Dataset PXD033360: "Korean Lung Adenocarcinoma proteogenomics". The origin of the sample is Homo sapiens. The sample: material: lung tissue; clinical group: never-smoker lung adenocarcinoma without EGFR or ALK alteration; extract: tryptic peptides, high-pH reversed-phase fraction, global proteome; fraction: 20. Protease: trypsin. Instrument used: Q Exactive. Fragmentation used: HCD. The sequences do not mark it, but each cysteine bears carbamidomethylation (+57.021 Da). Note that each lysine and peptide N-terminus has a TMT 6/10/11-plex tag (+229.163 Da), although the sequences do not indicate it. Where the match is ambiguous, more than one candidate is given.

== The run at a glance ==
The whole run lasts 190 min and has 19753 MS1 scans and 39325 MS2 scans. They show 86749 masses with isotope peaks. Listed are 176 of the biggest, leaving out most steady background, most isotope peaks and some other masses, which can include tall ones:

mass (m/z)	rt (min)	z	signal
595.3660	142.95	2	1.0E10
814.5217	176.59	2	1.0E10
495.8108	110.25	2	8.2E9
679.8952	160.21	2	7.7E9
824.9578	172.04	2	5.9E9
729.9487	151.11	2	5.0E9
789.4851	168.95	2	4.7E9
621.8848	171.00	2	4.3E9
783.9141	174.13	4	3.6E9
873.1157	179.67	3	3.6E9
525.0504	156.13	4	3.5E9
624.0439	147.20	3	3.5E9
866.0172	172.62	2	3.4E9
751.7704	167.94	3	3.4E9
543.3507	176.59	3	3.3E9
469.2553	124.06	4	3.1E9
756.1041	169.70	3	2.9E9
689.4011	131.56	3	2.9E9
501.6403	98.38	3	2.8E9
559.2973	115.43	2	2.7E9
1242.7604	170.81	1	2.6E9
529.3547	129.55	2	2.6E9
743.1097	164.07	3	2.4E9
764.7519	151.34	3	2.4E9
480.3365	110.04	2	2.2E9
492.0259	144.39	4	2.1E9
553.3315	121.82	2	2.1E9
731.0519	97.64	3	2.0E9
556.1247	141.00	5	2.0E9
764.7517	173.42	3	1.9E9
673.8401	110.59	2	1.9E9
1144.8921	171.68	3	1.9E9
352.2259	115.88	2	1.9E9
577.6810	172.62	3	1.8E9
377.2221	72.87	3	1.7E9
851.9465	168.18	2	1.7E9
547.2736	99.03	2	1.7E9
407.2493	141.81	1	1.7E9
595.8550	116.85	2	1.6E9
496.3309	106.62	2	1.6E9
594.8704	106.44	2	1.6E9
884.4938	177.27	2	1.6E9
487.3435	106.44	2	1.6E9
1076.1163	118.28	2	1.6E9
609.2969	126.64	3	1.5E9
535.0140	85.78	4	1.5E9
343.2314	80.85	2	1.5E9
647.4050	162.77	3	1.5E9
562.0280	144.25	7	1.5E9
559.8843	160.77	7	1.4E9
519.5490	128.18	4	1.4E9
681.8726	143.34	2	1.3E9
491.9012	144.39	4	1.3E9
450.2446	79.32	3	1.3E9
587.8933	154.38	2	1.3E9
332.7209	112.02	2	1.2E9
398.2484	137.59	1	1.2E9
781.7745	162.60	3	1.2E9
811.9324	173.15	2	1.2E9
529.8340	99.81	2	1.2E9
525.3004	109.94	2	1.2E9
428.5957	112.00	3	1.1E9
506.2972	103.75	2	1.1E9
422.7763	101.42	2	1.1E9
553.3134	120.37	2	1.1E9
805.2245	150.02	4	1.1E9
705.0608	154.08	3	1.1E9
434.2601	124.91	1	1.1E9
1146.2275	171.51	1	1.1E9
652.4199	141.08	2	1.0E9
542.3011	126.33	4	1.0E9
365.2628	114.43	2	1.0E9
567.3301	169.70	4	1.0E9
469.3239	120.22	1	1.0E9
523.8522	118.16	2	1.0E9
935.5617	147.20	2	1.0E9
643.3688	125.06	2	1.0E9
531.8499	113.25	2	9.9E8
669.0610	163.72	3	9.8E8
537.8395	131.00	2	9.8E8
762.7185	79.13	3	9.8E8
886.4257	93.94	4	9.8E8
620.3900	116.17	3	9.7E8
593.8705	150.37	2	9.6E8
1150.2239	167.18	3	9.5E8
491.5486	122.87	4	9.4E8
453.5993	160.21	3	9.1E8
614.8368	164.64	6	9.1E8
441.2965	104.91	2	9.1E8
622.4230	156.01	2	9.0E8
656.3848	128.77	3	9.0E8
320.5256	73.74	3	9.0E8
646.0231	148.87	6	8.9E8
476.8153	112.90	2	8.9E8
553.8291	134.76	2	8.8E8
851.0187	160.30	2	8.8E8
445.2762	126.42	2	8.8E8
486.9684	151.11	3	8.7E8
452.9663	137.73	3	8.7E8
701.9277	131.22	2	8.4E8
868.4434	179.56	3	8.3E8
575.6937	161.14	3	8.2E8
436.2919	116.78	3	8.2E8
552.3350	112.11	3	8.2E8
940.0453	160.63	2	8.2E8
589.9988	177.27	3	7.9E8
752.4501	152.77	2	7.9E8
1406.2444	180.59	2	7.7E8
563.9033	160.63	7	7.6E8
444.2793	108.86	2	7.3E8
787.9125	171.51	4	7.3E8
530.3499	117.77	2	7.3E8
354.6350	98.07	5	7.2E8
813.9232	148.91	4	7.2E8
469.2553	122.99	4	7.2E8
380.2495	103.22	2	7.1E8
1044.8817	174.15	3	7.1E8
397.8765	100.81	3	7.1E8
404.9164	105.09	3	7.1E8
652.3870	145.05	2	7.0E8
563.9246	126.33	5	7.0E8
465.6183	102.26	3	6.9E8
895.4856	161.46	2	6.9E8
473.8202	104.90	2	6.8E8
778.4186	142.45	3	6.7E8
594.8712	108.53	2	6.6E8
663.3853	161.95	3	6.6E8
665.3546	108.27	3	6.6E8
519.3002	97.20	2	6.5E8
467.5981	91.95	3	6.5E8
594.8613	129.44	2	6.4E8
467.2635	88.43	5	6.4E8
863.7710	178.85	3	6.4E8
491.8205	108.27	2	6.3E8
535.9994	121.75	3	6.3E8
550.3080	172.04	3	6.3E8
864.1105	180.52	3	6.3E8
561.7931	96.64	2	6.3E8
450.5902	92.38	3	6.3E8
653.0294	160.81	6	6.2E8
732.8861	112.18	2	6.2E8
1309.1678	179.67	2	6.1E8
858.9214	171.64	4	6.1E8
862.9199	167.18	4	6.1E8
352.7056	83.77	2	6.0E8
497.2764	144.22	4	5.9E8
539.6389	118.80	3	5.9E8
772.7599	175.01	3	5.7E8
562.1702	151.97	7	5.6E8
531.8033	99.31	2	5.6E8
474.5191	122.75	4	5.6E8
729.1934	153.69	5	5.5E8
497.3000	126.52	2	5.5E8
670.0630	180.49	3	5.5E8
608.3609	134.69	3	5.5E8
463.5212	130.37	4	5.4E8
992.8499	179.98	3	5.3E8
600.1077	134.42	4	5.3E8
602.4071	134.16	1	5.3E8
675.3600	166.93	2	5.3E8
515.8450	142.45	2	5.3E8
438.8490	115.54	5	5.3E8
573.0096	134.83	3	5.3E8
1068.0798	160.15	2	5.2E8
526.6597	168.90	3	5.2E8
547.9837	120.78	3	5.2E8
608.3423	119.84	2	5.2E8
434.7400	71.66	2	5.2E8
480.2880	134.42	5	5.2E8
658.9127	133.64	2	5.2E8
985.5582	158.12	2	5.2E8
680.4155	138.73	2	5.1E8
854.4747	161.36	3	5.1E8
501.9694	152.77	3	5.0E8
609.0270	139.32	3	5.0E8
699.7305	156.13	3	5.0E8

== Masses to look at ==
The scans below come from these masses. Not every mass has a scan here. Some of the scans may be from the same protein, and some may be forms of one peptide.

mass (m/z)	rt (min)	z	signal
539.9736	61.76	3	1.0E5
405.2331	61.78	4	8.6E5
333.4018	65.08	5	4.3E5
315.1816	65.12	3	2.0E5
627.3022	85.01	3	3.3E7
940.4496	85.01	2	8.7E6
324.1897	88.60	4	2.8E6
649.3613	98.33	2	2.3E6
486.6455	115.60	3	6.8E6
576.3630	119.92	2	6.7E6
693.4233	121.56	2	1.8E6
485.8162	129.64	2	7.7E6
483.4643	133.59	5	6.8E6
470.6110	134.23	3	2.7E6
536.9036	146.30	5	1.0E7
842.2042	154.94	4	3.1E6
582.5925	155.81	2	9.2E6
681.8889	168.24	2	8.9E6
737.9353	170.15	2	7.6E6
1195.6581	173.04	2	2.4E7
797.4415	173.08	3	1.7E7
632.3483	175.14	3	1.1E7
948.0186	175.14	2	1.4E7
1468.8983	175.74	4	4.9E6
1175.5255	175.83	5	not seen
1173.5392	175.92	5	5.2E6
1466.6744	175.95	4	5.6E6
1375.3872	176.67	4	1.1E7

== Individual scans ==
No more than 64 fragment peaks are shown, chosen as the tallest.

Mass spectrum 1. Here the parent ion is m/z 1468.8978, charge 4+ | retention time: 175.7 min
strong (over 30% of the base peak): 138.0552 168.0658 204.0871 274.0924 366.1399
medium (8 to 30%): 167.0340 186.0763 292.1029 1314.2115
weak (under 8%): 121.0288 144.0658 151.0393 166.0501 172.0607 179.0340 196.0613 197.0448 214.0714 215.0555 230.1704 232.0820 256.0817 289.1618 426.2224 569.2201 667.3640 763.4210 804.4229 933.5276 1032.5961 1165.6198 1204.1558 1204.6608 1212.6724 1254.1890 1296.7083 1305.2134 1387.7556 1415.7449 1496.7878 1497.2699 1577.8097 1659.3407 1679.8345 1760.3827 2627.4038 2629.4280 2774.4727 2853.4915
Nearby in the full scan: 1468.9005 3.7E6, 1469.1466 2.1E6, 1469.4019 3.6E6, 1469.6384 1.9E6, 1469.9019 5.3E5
Explained peaks: 289.1618 = y2, 426.2224 = y3, 667.3640 = y5, 804.4229 = y6, 1165.6198 = y9, 763.4210 = b5, 933.5276 = b7, 1032.5961 = b8, 138.0552 = HexNAc fragment, 144.0658 = HexNAc fragment, 168.0658 = HexNAc-2H2O, 186.0763 = HexNAc-H2O, 204.0871 = HexNAc, 274.0924 = NeuAc-H2O, 292.1029 = NeuAc, 366.1399 = HexHexNAc, 1212.6724 = Y0++, 1314.2115 = Y1++, 1415.7449 = Y2++, 1496.7878 = Y3++, 1577.8097 = Y4++, 2627.4038 = Y1, 230.1704 = whole tag
Candidates, best first: {"LGSFEGLVNLTFIHLQHNR plus an N-glycan near 3447 Da; its composition is open, taking the precursor as the M+1 isotope peak": 0.90}
From: Lumican (LUM, P51884)

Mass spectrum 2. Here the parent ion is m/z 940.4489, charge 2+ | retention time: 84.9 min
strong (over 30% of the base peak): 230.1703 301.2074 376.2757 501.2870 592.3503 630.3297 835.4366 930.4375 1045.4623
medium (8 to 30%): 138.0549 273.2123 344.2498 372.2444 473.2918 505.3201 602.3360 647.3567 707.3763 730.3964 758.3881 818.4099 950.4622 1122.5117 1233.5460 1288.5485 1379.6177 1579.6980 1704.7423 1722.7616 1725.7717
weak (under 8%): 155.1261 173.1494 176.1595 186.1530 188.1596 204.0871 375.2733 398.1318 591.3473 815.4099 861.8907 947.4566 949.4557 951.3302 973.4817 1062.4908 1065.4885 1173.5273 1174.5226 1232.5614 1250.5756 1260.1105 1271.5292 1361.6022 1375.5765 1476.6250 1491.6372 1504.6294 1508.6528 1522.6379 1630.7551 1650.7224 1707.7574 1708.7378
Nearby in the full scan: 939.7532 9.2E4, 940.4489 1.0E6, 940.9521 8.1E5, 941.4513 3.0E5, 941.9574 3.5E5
Explained peaks: 376.2757 = y1, 505.3201 = y2, 592.3503 = y3, 707.3763 = y4, 835.4366 = y5, 950.4622 = y6, 1065.4885 = y7, 1122.5117 = y8, 1250.5756 = y9, 1379.6177 = y10, 1508.6528 = y11, 1579.6980 = y12, 301.2074 = b1, 372.2444 = b2, 501.2870 = b3, 630.3297 = b4, 758.3881 = b5, 815.4099 = b6, 930.4375 = b7, 1045.4623 = b8, 1173.5273 = b9, 1288.5485 = b10, 1375.5765 = b11, 1504.6294 = b12, 818.4099 = y5-NH3, 1232.5614 = y9-H2O, 1233.5460 = y9-NH3, 1361.6022 = y10-H2O, 1491.6372 = y11-NH3, 1271.5292 = b10-NH3, 273.2123 = a1, 344.2498 = a2, 473.2918 = a3, 602.3360 = a4, 730.3964 = a5, 1476.6250 = a12, 230.1703 = whole tag, 1174.5226 = b9 iso1
Candidates, best first: {"AAEEQGDDQDSEK": 0.99}
From: Heterogeneous nuclear ribonucleoprotein U-like protein 2 (HNRNPUL2, Q1KMD3)

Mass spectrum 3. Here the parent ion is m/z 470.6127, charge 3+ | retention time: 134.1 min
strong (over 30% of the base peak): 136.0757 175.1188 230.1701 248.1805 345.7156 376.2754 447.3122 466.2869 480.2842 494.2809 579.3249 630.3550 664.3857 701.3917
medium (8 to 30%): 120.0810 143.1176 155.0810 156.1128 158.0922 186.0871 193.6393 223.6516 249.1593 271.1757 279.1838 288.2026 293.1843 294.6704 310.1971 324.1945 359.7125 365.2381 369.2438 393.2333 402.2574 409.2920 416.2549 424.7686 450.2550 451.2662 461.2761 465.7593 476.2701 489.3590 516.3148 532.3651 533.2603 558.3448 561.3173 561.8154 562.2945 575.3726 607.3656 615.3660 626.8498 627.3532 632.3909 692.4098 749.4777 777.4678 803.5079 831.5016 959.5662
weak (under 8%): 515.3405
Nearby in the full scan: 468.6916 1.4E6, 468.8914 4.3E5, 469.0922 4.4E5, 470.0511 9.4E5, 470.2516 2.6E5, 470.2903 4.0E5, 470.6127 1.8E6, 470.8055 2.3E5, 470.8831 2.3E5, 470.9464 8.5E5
Explained peaks: 175.1188 = y1, 288.2026 = y2, 451.2662 = y3, 579.3249 = y4, 692.4098 = y5, 193.6393 = b1++, 324.1945 = b3++, 359.7125 = b4++, 831.5016 = b5, 416.2549 = b5++, 959.5662 = b6, 480.2842 = b6++, 561.8154 = b7++, 158.0922 = y1-NH3, 271.1757 = y2-NH3, 561.3173 = y4-H2O, 562.2945 = y4-NH3, 516.3148 = b2-NH3, 630.3550 = b3-NH3, 701.3917 = b4-NH3, 803.5079 = a5, 120.0810 = immonium F, 136.0757 = immonium Y, 230.1701 = whole tag
Candidates, best first: {"RFNALQYLR": 0.99}
From: Lumican (LUM, P51884)

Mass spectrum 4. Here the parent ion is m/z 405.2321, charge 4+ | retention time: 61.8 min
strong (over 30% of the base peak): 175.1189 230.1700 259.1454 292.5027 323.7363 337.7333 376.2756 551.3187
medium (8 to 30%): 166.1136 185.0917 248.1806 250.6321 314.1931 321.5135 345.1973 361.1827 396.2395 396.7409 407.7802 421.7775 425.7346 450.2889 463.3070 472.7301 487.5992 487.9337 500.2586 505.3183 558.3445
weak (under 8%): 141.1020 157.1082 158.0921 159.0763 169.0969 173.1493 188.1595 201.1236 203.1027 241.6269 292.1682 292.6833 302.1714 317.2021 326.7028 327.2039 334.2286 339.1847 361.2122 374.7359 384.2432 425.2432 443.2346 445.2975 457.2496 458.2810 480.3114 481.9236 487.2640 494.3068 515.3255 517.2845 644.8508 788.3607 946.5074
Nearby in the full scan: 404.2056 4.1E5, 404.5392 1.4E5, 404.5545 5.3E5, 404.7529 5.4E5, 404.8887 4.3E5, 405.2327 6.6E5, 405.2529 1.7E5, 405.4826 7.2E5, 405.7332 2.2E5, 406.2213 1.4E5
Explained peaks: 175.1189 = y1, 166.1136 = y2++, 517.2845 = y4, 259.1454 = y4++, 472.7301 = y9++, 317.2021 = b1, 337.7333 = b2++, 421.7775 = b4++, 450.2889 = b5++, 551.3187 = b7++, 157.1082 = y1-H2O, 158.0921 = y1-NH3, 314.1931 = y2-NH3, 443.2346 = y3-NH3, 500.2586 = y4-NH3, 250.6321 = y4-NH3++, 230.1700 = whole tag
Candidates, best first: {"SKPAGSDGERR": 0.99}
From: Heterogeneous nuclear ribonucleoprotein U-like protein 2 (HNRNPUL2, Q1KMD3)

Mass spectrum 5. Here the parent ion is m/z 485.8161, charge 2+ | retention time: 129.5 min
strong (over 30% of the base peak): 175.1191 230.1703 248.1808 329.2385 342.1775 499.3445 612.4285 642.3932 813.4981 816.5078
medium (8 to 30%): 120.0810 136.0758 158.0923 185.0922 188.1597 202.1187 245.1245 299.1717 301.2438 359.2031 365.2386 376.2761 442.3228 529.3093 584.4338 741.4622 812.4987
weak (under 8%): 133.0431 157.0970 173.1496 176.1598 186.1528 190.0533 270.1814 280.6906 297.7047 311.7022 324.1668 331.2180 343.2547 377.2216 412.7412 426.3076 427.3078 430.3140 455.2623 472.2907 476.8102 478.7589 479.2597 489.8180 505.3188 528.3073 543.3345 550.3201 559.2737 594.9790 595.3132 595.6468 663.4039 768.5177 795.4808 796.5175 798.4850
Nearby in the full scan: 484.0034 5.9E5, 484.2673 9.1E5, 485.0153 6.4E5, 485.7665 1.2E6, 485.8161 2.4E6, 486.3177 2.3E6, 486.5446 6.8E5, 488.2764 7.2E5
Explained peaks: 175.1191 = y1, 359.2031 = y3, 472.2907 = y4, 529.3093 = y5, 642.3932 = y6, 329.2385 = b1, 442.3228 = b2, 499.3445 = b3, 612.4285 = b4, 796.5175 = b6, 158.0923 = y1-NH3, 245.1245 = y2-NH3, 342.1775 = y3-NH3, 455.2623 = y4-NH3, 301.2438 = a1, 584.4338 = a4, 768.5177 = a6, 476.8102 = p-H2O++, 157.0970 = internal PS-CO, 185.0922 = internal PS, 230.1703 = whole tag
Candidates, best first: {"VLGLPSR": 0.60}
From: MICAL-like protein 2 (MICALL2, Q8IY33), if the peptide is right

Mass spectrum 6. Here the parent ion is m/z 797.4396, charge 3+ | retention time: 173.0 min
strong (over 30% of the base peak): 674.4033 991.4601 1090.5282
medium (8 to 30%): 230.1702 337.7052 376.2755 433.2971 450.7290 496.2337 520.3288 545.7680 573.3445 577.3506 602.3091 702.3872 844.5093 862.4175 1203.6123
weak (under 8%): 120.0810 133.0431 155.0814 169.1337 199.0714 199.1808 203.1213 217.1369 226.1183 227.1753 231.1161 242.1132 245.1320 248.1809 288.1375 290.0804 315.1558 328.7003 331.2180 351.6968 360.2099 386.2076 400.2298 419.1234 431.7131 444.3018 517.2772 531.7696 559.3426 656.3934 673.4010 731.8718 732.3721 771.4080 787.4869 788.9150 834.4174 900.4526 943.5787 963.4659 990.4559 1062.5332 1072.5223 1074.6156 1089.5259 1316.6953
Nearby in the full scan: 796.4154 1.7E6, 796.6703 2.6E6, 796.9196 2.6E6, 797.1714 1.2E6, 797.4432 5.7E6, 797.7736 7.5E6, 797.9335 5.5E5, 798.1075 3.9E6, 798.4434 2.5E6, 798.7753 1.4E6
Explained peaks: 376.2755 = y1, 433.2971 = y2, 520.3288 = y3, 577.3506 = y4, 674.4033 = y5, 337.7052 = y5++, 787.4869 = y6, 844.5093 = y7, 943.5787 = y8, 1074.6156 = y9, 331.2180 = b1, 444.3018 = b2, 573.3445 = b3, 702.3872 = b4, 862.4175 = b5, 991.4601 = b6, 1090.5282 = b7, 1203.6123 = b8, 1316.6953 = b9, 559.3426 = y4-H2O, 656.3934 = y5-H2O, 328.7003 = y5-H2O++, 1072.5223 = b7-H2O, 834.4174 = a5, 963.4659 = a6, 1062.5332 = a7, 155.0814 = internal PG, 199.1808 = internal IL-CO, 203.1213 = internal MV-CO, 217.1369 = internal LM-CO, 227.1753 = internal IL, 231.1161 = internal MV, 242.1132 = internal PGS, 245.1320 = internal LM, 288.1375 = internal MVG, 290.0804 = internal EC, 419.1234 = internal EEC, 133.0431 = immonium C(cam), 230.1702 = whole tag
Candidates, best first: {"TIEECEVILMVGLPGSGK": 0.99}
From: Heterogeneous nuclear ribonucleoprotein U-like protein 2 (HNRNPUL2, Q1KMD3)

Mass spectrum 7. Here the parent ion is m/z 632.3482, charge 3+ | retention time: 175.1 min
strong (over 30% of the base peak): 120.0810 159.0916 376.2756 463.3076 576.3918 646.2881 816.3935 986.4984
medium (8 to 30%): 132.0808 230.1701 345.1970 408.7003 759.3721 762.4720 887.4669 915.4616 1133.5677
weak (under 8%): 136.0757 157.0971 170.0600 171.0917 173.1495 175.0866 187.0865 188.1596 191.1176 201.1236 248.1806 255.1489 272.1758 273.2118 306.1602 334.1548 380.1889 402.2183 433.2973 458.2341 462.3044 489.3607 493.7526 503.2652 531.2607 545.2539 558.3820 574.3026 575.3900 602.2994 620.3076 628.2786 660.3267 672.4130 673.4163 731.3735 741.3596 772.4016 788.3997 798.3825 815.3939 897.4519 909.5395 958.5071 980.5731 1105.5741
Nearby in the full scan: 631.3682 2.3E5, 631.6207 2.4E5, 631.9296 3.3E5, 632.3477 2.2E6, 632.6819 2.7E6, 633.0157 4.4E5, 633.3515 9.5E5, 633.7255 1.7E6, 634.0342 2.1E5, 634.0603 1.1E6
Explained peaks: 376.2756 = y1, 463.3076 = y2, 576.3918 = y3, 762.4720 = y4, 909.5395 = y5, 980.5731 = y6, 345.1970 = b1, 402.2183 = b2, 531.2607 = b3, 646.2881 = b4, 759.3721 = b5, 816.3935 = b6, 915.4616 = b7, 986.4984 = b8, 1133.5677 = b9, 558.3820 = y3-H2O, 628.2786 = b4-H2O, 741.3596 = b5-H2O, 798.3825 = b6-H2O, 897.4519 = b7-H2O, 503.2652 = a3, 731.3735 = a5, 788.3997 = a6, 887.4669 = a7, 958.5071 = a8, 1105.5741 = a9, 157.0971 = internal GV, 201.1236 = internal IS, 306.1602 = internal FW-CO, 334.1548 = internal FW, 120.0810 = immonium F, 159.0916 = immonium W, 230.1701 = whole tag
Candidates, best first: {"N(deam)GEDLGVAFWISK": 0.99}
From: Heterogeneous nuclear ribonucleoprotein U-like protein 2 (HNRNPUL2, Q1KMD3)

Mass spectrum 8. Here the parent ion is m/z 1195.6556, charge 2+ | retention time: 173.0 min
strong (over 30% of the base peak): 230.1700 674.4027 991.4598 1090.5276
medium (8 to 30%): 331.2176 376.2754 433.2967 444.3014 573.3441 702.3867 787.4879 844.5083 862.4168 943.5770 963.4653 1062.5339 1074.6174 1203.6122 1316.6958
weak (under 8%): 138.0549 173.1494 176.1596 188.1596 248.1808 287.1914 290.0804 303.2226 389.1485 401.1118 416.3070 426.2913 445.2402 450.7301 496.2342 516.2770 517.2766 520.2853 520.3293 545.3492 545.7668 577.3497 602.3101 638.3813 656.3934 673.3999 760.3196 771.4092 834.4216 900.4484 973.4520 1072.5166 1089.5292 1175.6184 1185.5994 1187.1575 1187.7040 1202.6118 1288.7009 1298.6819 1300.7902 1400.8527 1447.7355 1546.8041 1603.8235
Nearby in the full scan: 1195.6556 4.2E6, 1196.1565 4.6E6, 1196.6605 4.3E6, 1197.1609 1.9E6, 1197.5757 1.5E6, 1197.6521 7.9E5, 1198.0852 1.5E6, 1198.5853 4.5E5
The same neutral mass as scan 6, at another charge and at about the same time. Shared peaks include scan 6's y2, y3, y4, y5, y6, y7, y8 and y9.
Explained peaks: 376.2754 = y1, 433.2967 = y2, 520.3293 = y3, 577.3497 = y4, 674.4027 = y5, 787.4879 = y6, 844.5083 = y7, 943.5770 = y8, 1074.6174 = y9, 1187.7040 = y10, 1300.7902 = y11, 331.2176 = b1, 444.3014 = b2, 573.3441 = b3, 702.3867 = b4, 862.4168 = b5, 991.4598 = b6, 1090.5276 = b7, 1203.6122 = b8, 1316.6958 = b9, 1447.7355 = b10, 1546.8041 = b11, 1603.8235 = b12, 656.3934 = y5-H2O, 426.2913 = b2-H2O, 973.4520 = b6-H2O, 1072.5166 = b7-H2O, 1185.5994 = b8-H2O, 1298.6819 = b9-H2O, 303.2226 = a1, 416.3070 = a2, 545.3492 = a3, 834.4216 = a5, 963.4653 = a6, 1062.5339 = a7, 1175.6184 = a8, 1288.7009 = a9, 290.0804 = internal EC, 389.1485 = internal CEV, 230.1700 = whole tag
Candidates, best first: {"TIEECEVILMVGLPGSGK": 0.99}
From: Heterogeneous nuclear ribonucleoprotein U-like protein 2 (HNRNPUL2, Q1KMD3)

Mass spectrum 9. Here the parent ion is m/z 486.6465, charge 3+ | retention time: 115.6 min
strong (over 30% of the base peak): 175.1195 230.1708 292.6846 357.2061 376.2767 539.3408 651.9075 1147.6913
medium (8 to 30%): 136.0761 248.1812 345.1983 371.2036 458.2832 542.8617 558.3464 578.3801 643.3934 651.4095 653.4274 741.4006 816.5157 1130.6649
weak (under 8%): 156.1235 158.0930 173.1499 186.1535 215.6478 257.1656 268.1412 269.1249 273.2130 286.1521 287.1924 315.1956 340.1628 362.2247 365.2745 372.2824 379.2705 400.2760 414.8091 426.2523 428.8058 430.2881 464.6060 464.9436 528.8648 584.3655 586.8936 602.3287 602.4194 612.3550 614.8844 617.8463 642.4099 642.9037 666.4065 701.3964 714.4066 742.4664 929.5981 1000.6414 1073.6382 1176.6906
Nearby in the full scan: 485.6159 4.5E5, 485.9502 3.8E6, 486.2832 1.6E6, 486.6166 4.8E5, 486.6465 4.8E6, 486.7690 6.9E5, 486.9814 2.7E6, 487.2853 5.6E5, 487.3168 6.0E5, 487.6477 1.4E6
Explained peaks: 175.1195 = y1, 602.3287 = y5, 701.3964 = y6, 287.1924 = b1, 400.2760 = b2, 379.2705 = b3++, 428.8058 = b4++, 542.8617 = b6++, 578.3801 = b7++, 642.4099 = b8++, 158.0930 = y1-NH3, 286.1521 = y2-NH3, 372.2824 = a2, 230.1708 = whole tag
Candidates, best first: {"GLKVDLAQR": 0.90}
From: Heterogeneous nuclear ribonucleoprotein U-like protein 2 (HNRNPUL2, Q1KMD3)

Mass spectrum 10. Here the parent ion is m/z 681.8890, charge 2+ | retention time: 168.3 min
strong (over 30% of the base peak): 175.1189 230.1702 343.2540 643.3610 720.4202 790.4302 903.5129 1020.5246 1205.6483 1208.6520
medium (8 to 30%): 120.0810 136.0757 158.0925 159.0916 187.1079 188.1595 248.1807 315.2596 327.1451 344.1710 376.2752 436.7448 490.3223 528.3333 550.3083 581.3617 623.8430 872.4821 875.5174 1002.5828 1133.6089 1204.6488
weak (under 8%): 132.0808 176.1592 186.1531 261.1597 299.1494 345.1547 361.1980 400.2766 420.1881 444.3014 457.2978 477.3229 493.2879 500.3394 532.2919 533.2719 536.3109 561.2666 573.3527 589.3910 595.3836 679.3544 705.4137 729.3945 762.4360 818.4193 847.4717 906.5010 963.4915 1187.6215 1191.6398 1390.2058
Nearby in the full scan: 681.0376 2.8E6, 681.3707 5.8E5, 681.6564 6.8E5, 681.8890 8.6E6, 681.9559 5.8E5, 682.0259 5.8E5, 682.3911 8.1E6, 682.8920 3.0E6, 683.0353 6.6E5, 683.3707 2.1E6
Explained peaks: 175.1189 = y1, 361.1980 = y2, 573.3527 = y4, 720.4202 = y5, 1020.5246 = y9, 343.2540 = b1, 400.2766 = b2, 457.2978 = b3, 528.3333 = b4, 643.3610 = b5, 790.4302 = b6, 903.5129 = b7, 1002.5828 = b8, 158.0925 = y1-NH3, 344.1710 = y2-NH3, 818.4193 = y6-NH3, 315.2596 = a1, 500.3394 = a4, 762.4360 = a6, 875.5174 = a7, 261.1597 = internal FL, 120.0810 = immonium F, 159.0916 = immonium W, 230.1702 = whole tag
Candidates, best first: {"IGGADFLVWR": 0.99}
From: Inner nuclear membrane protein Man1 (LEMD3, Q9Y2U8)

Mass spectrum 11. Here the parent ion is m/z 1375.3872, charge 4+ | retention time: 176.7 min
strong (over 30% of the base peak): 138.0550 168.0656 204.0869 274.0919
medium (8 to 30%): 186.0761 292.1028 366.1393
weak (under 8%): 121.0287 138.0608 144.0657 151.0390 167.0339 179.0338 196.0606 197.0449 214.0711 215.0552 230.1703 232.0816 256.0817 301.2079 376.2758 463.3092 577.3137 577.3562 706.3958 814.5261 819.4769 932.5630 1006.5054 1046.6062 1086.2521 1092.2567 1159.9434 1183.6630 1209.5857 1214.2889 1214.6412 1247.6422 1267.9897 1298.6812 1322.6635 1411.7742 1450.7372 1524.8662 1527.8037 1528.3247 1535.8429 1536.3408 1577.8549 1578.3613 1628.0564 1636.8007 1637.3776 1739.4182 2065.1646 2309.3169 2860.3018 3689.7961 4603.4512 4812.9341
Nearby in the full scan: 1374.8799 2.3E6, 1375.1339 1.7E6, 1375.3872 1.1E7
Explained peaks: 376.2758 = y1, 463.3092 = y2, 577.3562 = y3, 706.3958 = y4, 819.4769 = y5, 932.5630 = y6, 1046.6062 = y7, 1183.6630 = y8, 1298.6812 = y9, 1411.7742 = y10, 1524.8662 = y11, 2065.1646 = y15, 301.2079 = b1, 577.3137 = b3, 1006.5054 = b7, 1247.6422 = b9, 138.0550 = HexNAc fragment, 144.0657 = HexNAc fragment, 168.0656 = HexNAc-2H2O, 186.0761 = HexNAc-H2O, 204.0869 = HexNAc, 366.1393 = HexHexNAc, 1535.8429 = Y0++, 1637.3776 = Y1++, 230.1703 = whole tag, 1536.3408 = Y0++ iso1
Candidates, best first: {"AFENVTDLQWLILDHNLLENSK with an N-glycan of about 2426 Da, composition not settled, taking the precursor as the M+2 isotope peak": 0.90}
From: Lumican (LUM, P51884)

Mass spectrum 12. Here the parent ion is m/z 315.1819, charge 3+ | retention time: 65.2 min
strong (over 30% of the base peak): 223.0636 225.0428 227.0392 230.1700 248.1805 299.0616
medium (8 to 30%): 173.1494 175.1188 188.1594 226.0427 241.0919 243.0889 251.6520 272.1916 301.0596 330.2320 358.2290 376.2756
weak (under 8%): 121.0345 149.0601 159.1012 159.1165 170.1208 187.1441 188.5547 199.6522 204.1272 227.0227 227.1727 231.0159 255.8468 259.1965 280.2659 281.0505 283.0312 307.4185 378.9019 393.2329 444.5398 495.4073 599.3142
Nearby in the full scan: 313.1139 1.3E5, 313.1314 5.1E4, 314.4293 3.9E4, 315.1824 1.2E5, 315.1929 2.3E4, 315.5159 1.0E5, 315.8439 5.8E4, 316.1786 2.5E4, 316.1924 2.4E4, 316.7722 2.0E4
Explained peaks: none made
Candidates, best first: no reliable match

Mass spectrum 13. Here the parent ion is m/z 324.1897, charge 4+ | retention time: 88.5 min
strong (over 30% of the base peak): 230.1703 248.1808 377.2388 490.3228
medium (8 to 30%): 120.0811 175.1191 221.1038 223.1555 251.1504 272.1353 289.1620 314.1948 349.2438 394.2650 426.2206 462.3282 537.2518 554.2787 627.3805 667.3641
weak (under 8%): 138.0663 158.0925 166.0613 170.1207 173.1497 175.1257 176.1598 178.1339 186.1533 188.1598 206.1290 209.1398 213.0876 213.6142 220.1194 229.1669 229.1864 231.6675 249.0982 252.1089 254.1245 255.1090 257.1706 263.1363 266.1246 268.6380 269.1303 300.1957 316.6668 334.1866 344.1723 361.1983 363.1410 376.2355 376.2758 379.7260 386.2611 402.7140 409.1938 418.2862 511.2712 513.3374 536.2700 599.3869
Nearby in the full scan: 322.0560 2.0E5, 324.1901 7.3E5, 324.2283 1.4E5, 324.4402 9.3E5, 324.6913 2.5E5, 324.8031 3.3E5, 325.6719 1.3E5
Explained peaks: 175.1191 = y1, 289.1620 = y2, 426.2206 = y3, 213.6142 = y3++, 554.2787 = y4, 667.3641 = y5, 334.1866 = y5++, 402.7140 = y6++, 377.2388 = b1, 490.3228 = b2, 627.3805 = b3, 314.1948 = b3++, 158.0925 = y1-NH3, 272.1353 = y2-NH3, 409.1938 = y3-NH3, 536.2700 = y4-H2O, 537.2518 = y4-NH3, 269.1303 = y4-NH3++, 349.2438 = a1, 462.3282 = a2, 599.3869 = a3, 223.1555 = internal IH-CO, 251.1504 = internal IH, 252.1089 = internal HN, 266.1246 = internal QH, 120.0811 = immonium F, 230.1703 = whole tag
Candidates, best first: {"FIHLQHNR": 0.99}
From: Lumican (LUM, P51884)

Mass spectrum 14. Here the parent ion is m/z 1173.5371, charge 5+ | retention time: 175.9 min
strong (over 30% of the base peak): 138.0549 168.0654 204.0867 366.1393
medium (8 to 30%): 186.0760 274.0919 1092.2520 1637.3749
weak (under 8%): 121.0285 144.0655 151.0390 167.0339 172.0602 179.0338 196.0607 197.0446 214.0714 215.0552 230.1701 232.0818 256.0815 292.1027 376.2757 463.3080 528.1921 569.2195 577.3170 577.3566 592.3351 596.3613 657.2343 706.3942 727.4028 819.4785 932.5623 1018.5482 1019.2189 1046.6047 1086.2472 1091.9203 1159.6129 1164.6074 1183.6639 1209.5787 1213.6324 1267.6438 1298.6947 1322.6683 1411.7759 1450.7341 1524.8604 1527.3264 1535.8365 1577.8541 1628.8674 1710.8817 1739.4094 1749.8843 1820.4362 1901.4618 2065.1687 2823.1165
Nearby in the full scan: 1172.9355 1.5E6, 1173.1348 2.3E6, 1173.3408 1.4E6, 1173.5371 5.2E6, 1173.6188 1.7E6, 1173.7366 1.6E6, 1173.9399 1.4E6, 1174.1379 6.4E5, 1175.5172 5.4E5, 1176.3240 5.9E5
Explained peaks: 376.2757 = y1, 463.3080 = y2, 577.3566 = y3, 706.3942 = y4, 819.4785 = y5, 932.5623 = y6, 1046.6047 = y7, 1183.6639 = y8, 592.3351 = y8++, 1298.6947 = y9, 1411.7759 = y10, 1524.8604 = y11, 2065.1687 = y15, 727.4028 = y16+++, 577.3170 = b3, 138.0549 = HexNAc fragment, 144.0655 = HexNAc fragment, 168.0654 = HexNAc-2H2O, 186.0760 = HexNAc-H2O, 204.0867 = HexNAc, 366.1393 = HexHexNAc, 528.1921 = Hex2HexNAc, 1091.9203 = Y1+++, 1159.6129 = Y2+++, 1213.6324 = Y3+++, 1267.6438 = Y4+++, 1535.8365 = Y0++, 1637.3749 = Y1++, 230.1701 = whole tag, 1092.2520 = Y1+++ iso1
Candidates, best first: {"AFENVTDLQWLILDHNLLENSK plus an N-glycan near 2791 Da; its composition is open, taking the precursor as the M+2 isotope peak": 0.90}
From: Lumican (LUM, P51884)

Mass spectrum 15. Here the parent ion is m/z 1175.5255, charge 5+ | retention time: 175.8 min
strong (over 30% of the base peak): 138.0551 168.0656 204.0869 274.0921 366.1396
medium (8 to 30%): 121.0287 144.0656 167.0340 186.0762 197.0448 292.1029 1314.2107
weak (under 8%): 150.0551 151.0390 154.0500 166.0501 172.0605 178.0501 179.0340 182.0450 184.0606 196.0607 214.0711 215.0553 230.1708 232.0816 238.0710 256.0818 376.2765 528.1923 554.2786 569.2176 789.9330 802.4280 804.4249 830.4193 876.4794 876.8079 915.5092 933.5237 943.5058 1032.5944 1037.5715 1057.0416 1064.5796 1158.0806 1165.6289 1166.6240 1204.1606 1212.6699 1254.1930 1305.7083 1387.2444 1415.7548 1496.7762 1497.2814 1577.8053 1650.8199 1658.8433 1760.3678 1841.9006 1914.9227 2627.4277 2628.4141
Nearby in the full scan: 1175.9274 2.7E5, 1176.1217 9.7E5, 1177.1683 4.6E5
Explained peaks: 554.2786 = y4, 804.4249 = y6, 1064.5796 = y8, 1165.6289 = y9, 933.5237 = b7, 1032.5944 = b8, 802.4280 = b6-H2O, 915.5092 = b7-H2O, 138.0551 = HexNAc fragment, 144.0656 = HexNAc fragment, 168.0656 = HexNAc-2H2O, 186.0762 = HexNAc-H2O, 204.0869 = HexNAc, 274.0921 = NeuAc-H2O, 292.1029 = NeuAc, 366.1396 = HexHexNAc, 528.1923 = Hex2HexNAc, 876.4794 = Y1+++, 1212.6699 = Y0++, 1314.2107 = Y1++, 1387.2444 = Y1+Fuc++, 1415.7548 = Y2++, 1496.7762 = Y3++, 1577.8053 = Y4++, 1658.8433 = Y5++, 2627.4277 = Y1, 230.1708 = whole tag, 876.8079 = Y1+++ iso1, 1497.2814 = Y3++ iso1, 2628.4141 = Y1 iso1
Candidates, best first: {"LGSFEGLVNLTFIHLQHNR plus an N-glycan near 3447 Da; its composition is open, taking the precursor as the M+2 isotope peak": 0.90}
From: Lumican (LUM, P51884)

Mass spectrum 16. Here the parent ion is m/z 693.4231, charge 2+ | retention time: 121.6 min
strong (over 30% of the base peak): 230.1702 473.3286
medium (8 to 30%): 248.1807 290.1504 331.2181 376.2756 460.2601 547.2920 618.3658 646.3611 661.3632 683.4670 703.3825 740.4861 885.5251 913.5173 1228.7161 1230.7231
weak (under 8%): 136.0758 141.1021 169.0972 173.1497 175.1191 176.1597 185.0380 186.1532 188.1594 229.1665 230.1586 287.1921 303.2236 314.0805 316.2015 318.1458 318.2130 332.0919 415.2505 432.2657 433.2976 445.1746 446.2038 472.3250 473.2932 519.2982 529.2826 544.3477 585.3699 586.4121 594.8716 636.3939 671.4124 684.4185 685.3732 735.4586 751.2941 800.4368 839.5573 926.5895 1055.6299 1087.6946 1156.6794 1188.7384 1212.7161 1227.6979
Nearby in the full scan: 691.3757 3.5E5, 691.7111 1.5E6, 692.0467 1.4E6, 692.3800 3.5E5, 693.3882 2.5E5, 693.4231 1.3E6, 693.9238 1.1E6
Explained peaks: 376.2756 = y1, 473.3286 = y2, 586.4121 = y3, 683.4670 = y4, 740.4861 = y5, 839.5573 = y6, 926.5895 = y7, 1055.6299 = y8, 331.2181 = b1, 460.2601 = b2, 547.2920 = b3, 646.3611 = b4, 703.3825 = b5, 800.4368 = b6, 913.5173 = b7, 529.2826 = b3-H2O, 685.3732 = b5-H2O, 303.2236 = a1, 432.2657 = a2, 519.2982 = a3, 618.3658 = a4, 885.5251 = a7, 684.4185 = p-H2O++, 230.1702 = whole tag
Candidates, best first: {"TESVGPLPK": 0.99}
From: Lumican (LUM, P51884)

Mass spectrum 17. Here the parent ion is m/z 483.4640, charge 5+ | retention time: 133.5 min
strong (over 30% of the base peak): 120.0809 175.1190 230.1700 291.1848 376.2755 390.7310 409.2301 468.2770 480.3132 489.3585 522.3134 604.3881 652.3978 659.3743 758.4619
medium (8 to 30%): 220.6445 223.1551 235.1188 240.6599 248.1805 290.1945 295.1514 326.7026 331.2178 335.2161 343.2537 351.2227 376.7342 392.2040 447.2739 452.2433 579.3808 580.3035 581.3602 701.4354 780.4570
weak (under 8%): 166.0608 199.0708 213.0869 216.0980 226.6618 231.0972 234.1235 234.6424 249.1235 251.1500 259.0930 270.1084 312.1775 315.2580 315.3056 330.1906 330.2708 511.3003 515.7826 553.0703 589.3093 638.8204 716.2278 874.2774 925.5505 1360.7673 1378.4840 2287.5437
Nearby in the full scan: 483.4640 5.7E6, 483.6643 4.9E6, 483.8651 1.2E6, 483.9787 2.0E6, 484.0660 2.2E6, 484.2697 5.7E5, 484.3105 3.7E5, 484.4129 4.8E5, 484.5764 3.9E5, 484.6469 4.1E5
Explained peaks: 175.1190 = y1, 312.1775 = y2, 409.2301 = y3, 522.3134 = y4, 659.3743 = y5, 330.1906 = y5++, 589.3093 = y9++, 331.2178 = b1, 468.2770 = b2, 234.6424 = b2++, 581.3602 = b3, 291.1848 = b3++, 652.3978 = b4, 326.7026 = b4++, 780.4570 = b5, 390.7310 = b5++, 447.2739 = b6++, 511.3003 = b7++, 295.1514 = y2-NH3, 392.2040 = y3-NH3, 515.7826 = y8-H2O++, 580.3035 = y9-H2O++, 213.0869 = internal TE-H2O, 216.0980 = internal NT, 223.1551 = internal HL-CO, 231.0972 = internal TE, 235.1188 = internal PH, 251.1500 = internal HL, 259.0930 = internal EE, 120.0809 = immonium F, 230.1700 = whole tag
Candidates, best first: {"THLAQLQNTEEFLHLPHR": 0.99}
From: Kelch repeat and BTB domain-containing protein 4 (KBTBD4, Q9NVX7)
Probably co-isolated: LHVLGPDLK, charge 3, m/z 483.98; its peaks: 376.2755 = y1, 480.3132 = b2, 489.3585 = y2, 579.3808 = b3, 604.3881 = y3, 701.4354 = y4, 758.4619 = y5

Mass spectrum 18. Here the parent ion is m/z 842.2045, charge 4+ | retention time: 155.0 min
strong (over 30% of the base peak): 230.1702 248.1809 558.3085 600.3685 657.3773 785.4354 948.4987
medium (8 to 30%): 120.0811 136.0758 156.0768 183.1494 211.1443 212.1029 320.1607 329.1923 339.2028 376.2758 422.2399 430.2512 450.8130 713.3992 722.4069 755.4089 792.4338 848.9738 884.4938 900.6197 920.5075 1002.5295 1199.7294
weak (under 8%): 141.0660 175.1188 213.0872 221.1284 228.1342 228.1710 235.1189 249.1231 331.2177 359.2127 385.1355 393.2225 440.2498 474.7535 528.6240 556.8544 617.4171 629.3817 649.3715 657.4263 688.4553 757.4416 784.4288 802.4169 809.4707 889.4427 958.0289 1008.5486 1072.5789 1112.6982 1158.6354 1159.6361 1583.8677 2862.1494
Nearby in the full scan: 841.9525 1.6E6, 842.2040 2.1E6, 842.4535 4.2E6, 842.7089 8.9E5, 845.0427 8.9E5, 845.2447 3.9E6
Explained peaks: 376.2758 = y1, 900.6197 = y6, 450.8130 = y6++, 1112.6982 = y8, 556.8544 = y8++, 1199.7294 = y9, 600.3685 = y9++, 722.4069 = y11++, 359.2127 = b1, 430.2512 = b2, 558.3085 = b3, 657.3773 = b4, 785.4354 = b5, 948.4987 = b6, 1158.6354 = b8, 657.4263 = y4-NH3, 649.3715 = y10-NH3++, 713.3992 = y11-H2O++, 1583.8677 = y13-CH4SO, 331.2177 = a1, 629.3817 = a4, 757.4416 = a5, 920.5075 = a6, 183.1494 = internal PL-CO, 211.1443 = internal PL, 213.0872 = internal PD, 221.1284 = internal TF-CO, 228.1342 = internal QV, 249.1231 = internal TF, 320.1607 = internal TFA, 339.2028 = internal PLQ, 440.2498 = internal PLQT, 120.0811 = immonium F, 136.0758 = immonium Y, 230.1702 = whole tag, 1159.6361 = b8 iso1
Candidates, best first: {"EAQVQYPLQTFAIGM(ox)EDSPDLLAARK": 0.90}
From: Asparagine synthetase [glutamine-hydrolyzing] (ASNS, P08243)

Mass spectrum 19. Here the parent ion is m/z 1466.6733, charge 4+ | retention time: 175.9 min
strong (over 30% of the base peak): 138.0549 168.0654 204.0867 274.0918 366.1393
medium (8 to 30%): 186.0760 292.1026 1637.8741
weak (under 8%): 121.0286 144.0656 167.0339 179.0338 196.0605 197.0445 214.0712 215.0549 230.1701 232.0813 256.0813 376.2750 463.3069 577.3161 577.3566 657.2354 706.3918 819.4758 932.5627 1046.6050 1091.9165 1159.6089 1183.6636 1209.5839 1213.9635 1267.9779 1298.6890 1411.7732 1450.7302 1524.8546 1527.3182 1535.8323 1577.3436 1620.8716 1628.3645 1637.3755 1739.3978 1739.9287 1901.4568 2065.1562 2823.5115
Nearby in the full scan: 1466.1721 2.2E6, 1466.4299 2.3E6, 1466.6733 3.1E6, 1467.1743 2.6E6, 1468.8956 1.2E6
Explained peaks: 376.2750 = y1, 463.3069 = y2, 706.3918 = y4, 819.4758 = y5, 932.5627 = y6, 1046.6050 = y7, 1183.6636 = y8, 1298.6890 = y9, 1411.7732 = y10, 1524.8546 = y11, 2065.1562 = y15, 577.3161 = b3, 138.0549 = HexNAc fragment, 144.0656 = HexNAc fragment, 168.0654 = HexNAc-2H2O, 186.0760 = HexNAc-H2O, 204.0867 = HexNAc, 366.1393 = HexHexNAc, 1091.9165 = Y1+++, 1159.6089 = Y2+++, 1535.8323 = Y0++, 1637.3755 = Y1++, 230.1701 = whole tag, 1637.8741 = Y1++ iso1
Candidates, best first: {"AFENVTDLQWLILDHNLLENSK, glycosylated (about 2791 Da of glycan, composition uncertain), taking the precursor as the M+2 isotope peak": 0.90}
From: Lumican (LUM, P51884)

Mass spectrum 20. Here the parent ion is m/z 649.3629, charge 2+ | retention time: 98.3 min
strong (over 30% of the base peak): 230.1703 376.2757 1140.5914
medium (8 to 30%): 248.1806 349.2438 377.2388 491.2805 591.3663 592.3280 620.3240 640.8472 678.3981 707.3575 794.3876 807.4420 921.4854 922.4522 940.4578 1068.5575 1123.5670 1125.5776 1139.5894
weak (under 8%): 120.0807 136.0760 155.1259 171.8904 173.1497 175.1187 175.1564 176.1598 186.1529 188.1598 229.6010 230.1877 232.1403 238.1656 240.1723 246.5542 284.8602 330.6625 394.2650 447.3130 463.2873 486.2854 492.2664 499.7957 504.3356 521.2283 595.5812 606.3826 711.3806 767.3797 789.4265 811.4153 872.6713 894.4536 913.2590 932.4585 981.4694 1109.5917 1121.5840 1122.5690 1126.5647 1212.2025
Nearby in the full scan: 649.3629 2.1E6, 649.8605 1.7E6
Explained peaks: 376.2757 = y1, 504.3356 = y2, 591.3663 = y3, 678.3981 = y4, 807.4420 = y5, 921.4854 = y6, 377.2388 = b1, 491.2805 = b2, 620.3240 = b3, 707.3575 = b4, 794.3876 = b5, 922.4522 = b6, 789.4265 = y5-H2O, 349.2438 = a1, 463.2873 = a2, 592.3280 = a3, 894.4536 = a6, 640.8472 = p-NH3++, 120.0807 = immonium F, 230.1703 = whole tag
Candidates, best first: {"FNESSQK": 0.99}
From: Serine/threonine-protein kinase N2 (PKN2, Q16513)

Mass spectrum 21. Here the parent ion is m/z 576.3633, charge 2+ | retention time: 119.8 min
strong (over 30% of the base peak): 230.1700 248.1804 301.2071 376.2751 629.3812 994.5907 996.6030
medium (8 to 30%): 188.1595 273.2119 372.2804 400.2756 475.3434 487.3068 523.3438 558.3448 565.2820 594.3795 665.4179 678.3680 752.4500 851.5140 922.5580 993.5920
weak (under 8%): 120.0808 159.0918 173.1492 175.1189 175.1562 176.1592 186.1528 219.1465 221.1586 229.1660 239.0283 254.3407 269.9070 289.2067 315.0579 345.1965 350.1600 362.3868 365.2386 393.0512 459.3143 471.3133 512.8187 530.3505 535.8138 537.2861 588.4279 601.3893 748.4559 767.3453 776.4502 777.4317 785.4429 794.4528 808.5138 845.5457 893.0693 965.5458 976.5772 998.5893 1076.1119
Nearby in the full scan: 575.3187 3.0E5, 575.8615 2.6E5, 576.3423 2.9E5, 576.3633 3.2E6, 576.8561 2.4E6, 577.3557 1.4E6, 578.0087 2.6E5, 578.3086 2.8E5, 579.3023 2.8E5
Explained peaks: 376.2751 = y1, 523.3438 = y2, 594.3795 = y3, 665.4179 = y4, 752.4500 = y5, 851.5140 = y6, 301.2071 = b1, 400.2756 = b2, 487.3068 = b3, 558.3448 = b4, 629.3812 = b5, 776.4502 = b6, 273.2119 = a1, 372.2804 = a2, 459.3143 = a3, 530.3505 = a4, 601.3893 = a5, 748.4559 = a6, 120.0808 = immonium F, 230.1700 = whole tag
Candidates, best first: {"AVSAAFK": 0.99}
From: Lumican (LUM, P51884)

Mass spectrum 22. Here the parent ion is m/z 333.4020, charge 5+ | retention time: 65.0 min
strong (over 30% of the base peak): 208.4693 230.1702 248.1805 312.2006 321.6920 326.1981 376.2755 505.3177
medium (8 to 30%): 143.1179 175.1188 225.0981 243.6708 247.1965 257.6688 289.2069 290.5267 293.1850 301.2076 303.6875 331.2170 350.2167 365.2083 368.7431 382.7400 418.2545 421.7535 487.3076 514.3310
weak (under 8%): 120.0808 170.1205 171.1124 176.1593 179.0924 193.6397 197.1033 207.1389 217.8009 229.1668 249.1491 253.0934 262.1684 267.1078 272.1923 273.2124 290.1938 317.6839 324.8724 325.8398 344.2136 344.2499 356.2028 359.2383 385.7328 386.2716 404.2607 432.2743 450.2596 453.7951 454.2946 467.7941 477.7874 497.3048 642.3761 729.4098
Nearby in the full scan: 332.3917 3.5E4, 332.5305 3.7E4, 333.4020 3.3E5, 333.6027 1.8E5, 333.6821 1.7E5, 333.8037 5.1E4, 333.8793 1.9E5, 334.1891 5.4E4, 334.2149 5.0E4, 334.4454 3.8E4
Explained peaks: 376.2755 = y1, 505.3177 = y2, 642.3761 = y3, 321.6920 = y3++, 729.4098 = y4, 365.2083 = y4++, 450.2596 = y6++, 386.2716 = b1, 193.6397 = b1++, 514.3310 = b2, 257.6688 = b2++, 326.1981 = b3++, 217.8009 = b3+++, 382.7400 = b4++, 418.2545 = b5++, 467.7941 = b6++, 312.2006 = b6+++, 487.3076 = y2-H2O, 356.2028 = y4-H2O++, 497.3048 = b2-NH3, 317.6839 = b3-NH3++, 143.1179 = internal AV-CO, 171.1124 = internal AV, 197.1033 = internal SH-CO, 225.0981 = internal SH, 267.1078 = internal HE, 230.1702 = whole tag
Candidates, best first: {"RQHLAVSHEK": 0.99}
From: E3 ubiquitin-protein ligase UBR4 (UBR4, Q5T4S7)

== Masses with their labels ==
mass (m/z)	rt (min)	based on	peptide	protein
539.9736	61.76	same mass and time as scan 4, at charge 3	SKPAGSDGERR	HNRNPUL2
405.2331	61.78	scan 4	SKPAGSDGERR	HNRNPUL2
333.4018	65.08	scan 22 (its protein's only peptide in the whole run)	RQHLAVSHEK	UBR4 (rests on one peptide)
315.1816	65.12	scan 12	unknown	-
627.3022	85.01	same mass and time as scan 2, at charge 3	AAEEQGDDQDSEK	HNRNPUL2
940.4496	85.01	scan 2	AAEEQGDDQDSEK	HNRNPUL2
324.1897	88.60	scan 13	FIHLQHNR	LUM
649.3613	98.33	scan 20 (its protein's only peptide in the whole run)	FNESSQK	PKN2 (rests on one peptide)
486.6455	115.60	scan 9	GLKVDLAQR	HNRNPUL2
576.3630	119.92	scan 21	AVSAAFK	LUM
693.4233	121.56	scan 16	TESVGPLPK	LUM
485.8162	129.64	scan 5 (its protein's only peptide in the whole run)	VLGLPSR (uncertain)	MICALL2, if the peptide is right (rests on one peptide)
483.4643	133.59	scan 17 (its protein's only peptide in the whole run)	THLAQLQNTEEFLHLPHR	KBTBD4 (rests on one peptide)
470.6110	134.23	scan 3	RFNALQYLR	LUM
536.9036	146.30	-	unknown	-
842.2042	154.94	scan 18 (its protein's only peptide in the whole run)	EAQVQYPLQTFAIGM(ox)EDSPDLLAARK	ASNS (rests on one peptide)
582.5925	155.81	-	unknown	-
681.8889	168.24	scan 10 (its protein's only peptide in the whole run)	IGGADFLVWR	LEMD3 (rests on one peptide)
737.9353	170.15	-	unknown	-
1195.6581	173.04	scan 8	TIEECEVILMVGLPGSGK	HNRNPUL2
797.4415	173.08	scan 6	TIEECEVILMVGLPGSGK	HNRNPUL2
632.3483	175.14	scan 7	N(deam)GEDLGVAFWISK	HNRNPUL2
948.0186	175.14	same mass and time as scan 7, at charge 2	N(deam)GEDLGVAFWISK	HNRNPUL2
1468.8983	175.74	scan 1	LGSFEGLVNLTFIHLQHNR carrying about 3447 Da of N-glycan of unsettled composition, taking the precursor as the M+1 isotope peak	LUM
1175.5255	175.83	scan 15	LGSFEGLVNLTFIHLQHNR plus an N-glycan near 3447 Da; its composition is open, taking the precursor as the M+2 isotope peak	LUM
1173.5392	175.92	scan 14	AFENVTDLQWLILDHNLLENSK with an N-glycan of about 2791 Da, composition not settled, taking the precursor as the M+2 isotope peak	LUM
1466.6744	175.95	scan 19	AFENVTDLQWLILDHNLLENSK with an N-glycan of about 2791 Da, composition not settled, taking the precursor as the M+2 isotope peak	LUM
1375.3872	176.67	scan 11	AFENVTDLQWLILDHNLLENSK carrying about 2426 Da of N-glycan of unsettled composition, taking the precursor as the M+2 isotope peak	LUM

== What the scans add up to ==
- Scans 1, 3, 11, 13, 14, 15, 16, 19 and 21: 6 peptides of Lumican (LUM, P51884). These scans cover residues 85-106, 129-137, 152-170, 175-181 and 227-235 of its 338 residues.
- Scans 2, 4, 6, 7, 8 and 9: 5 peptides of Heterogeneous nuclear ribonucleoprotein U-like protein 2 (HNRNPUL2, Q1KMD3). These scans cover residues 24-32, 175-198, 379-391 and 448-465 of its 747 residues.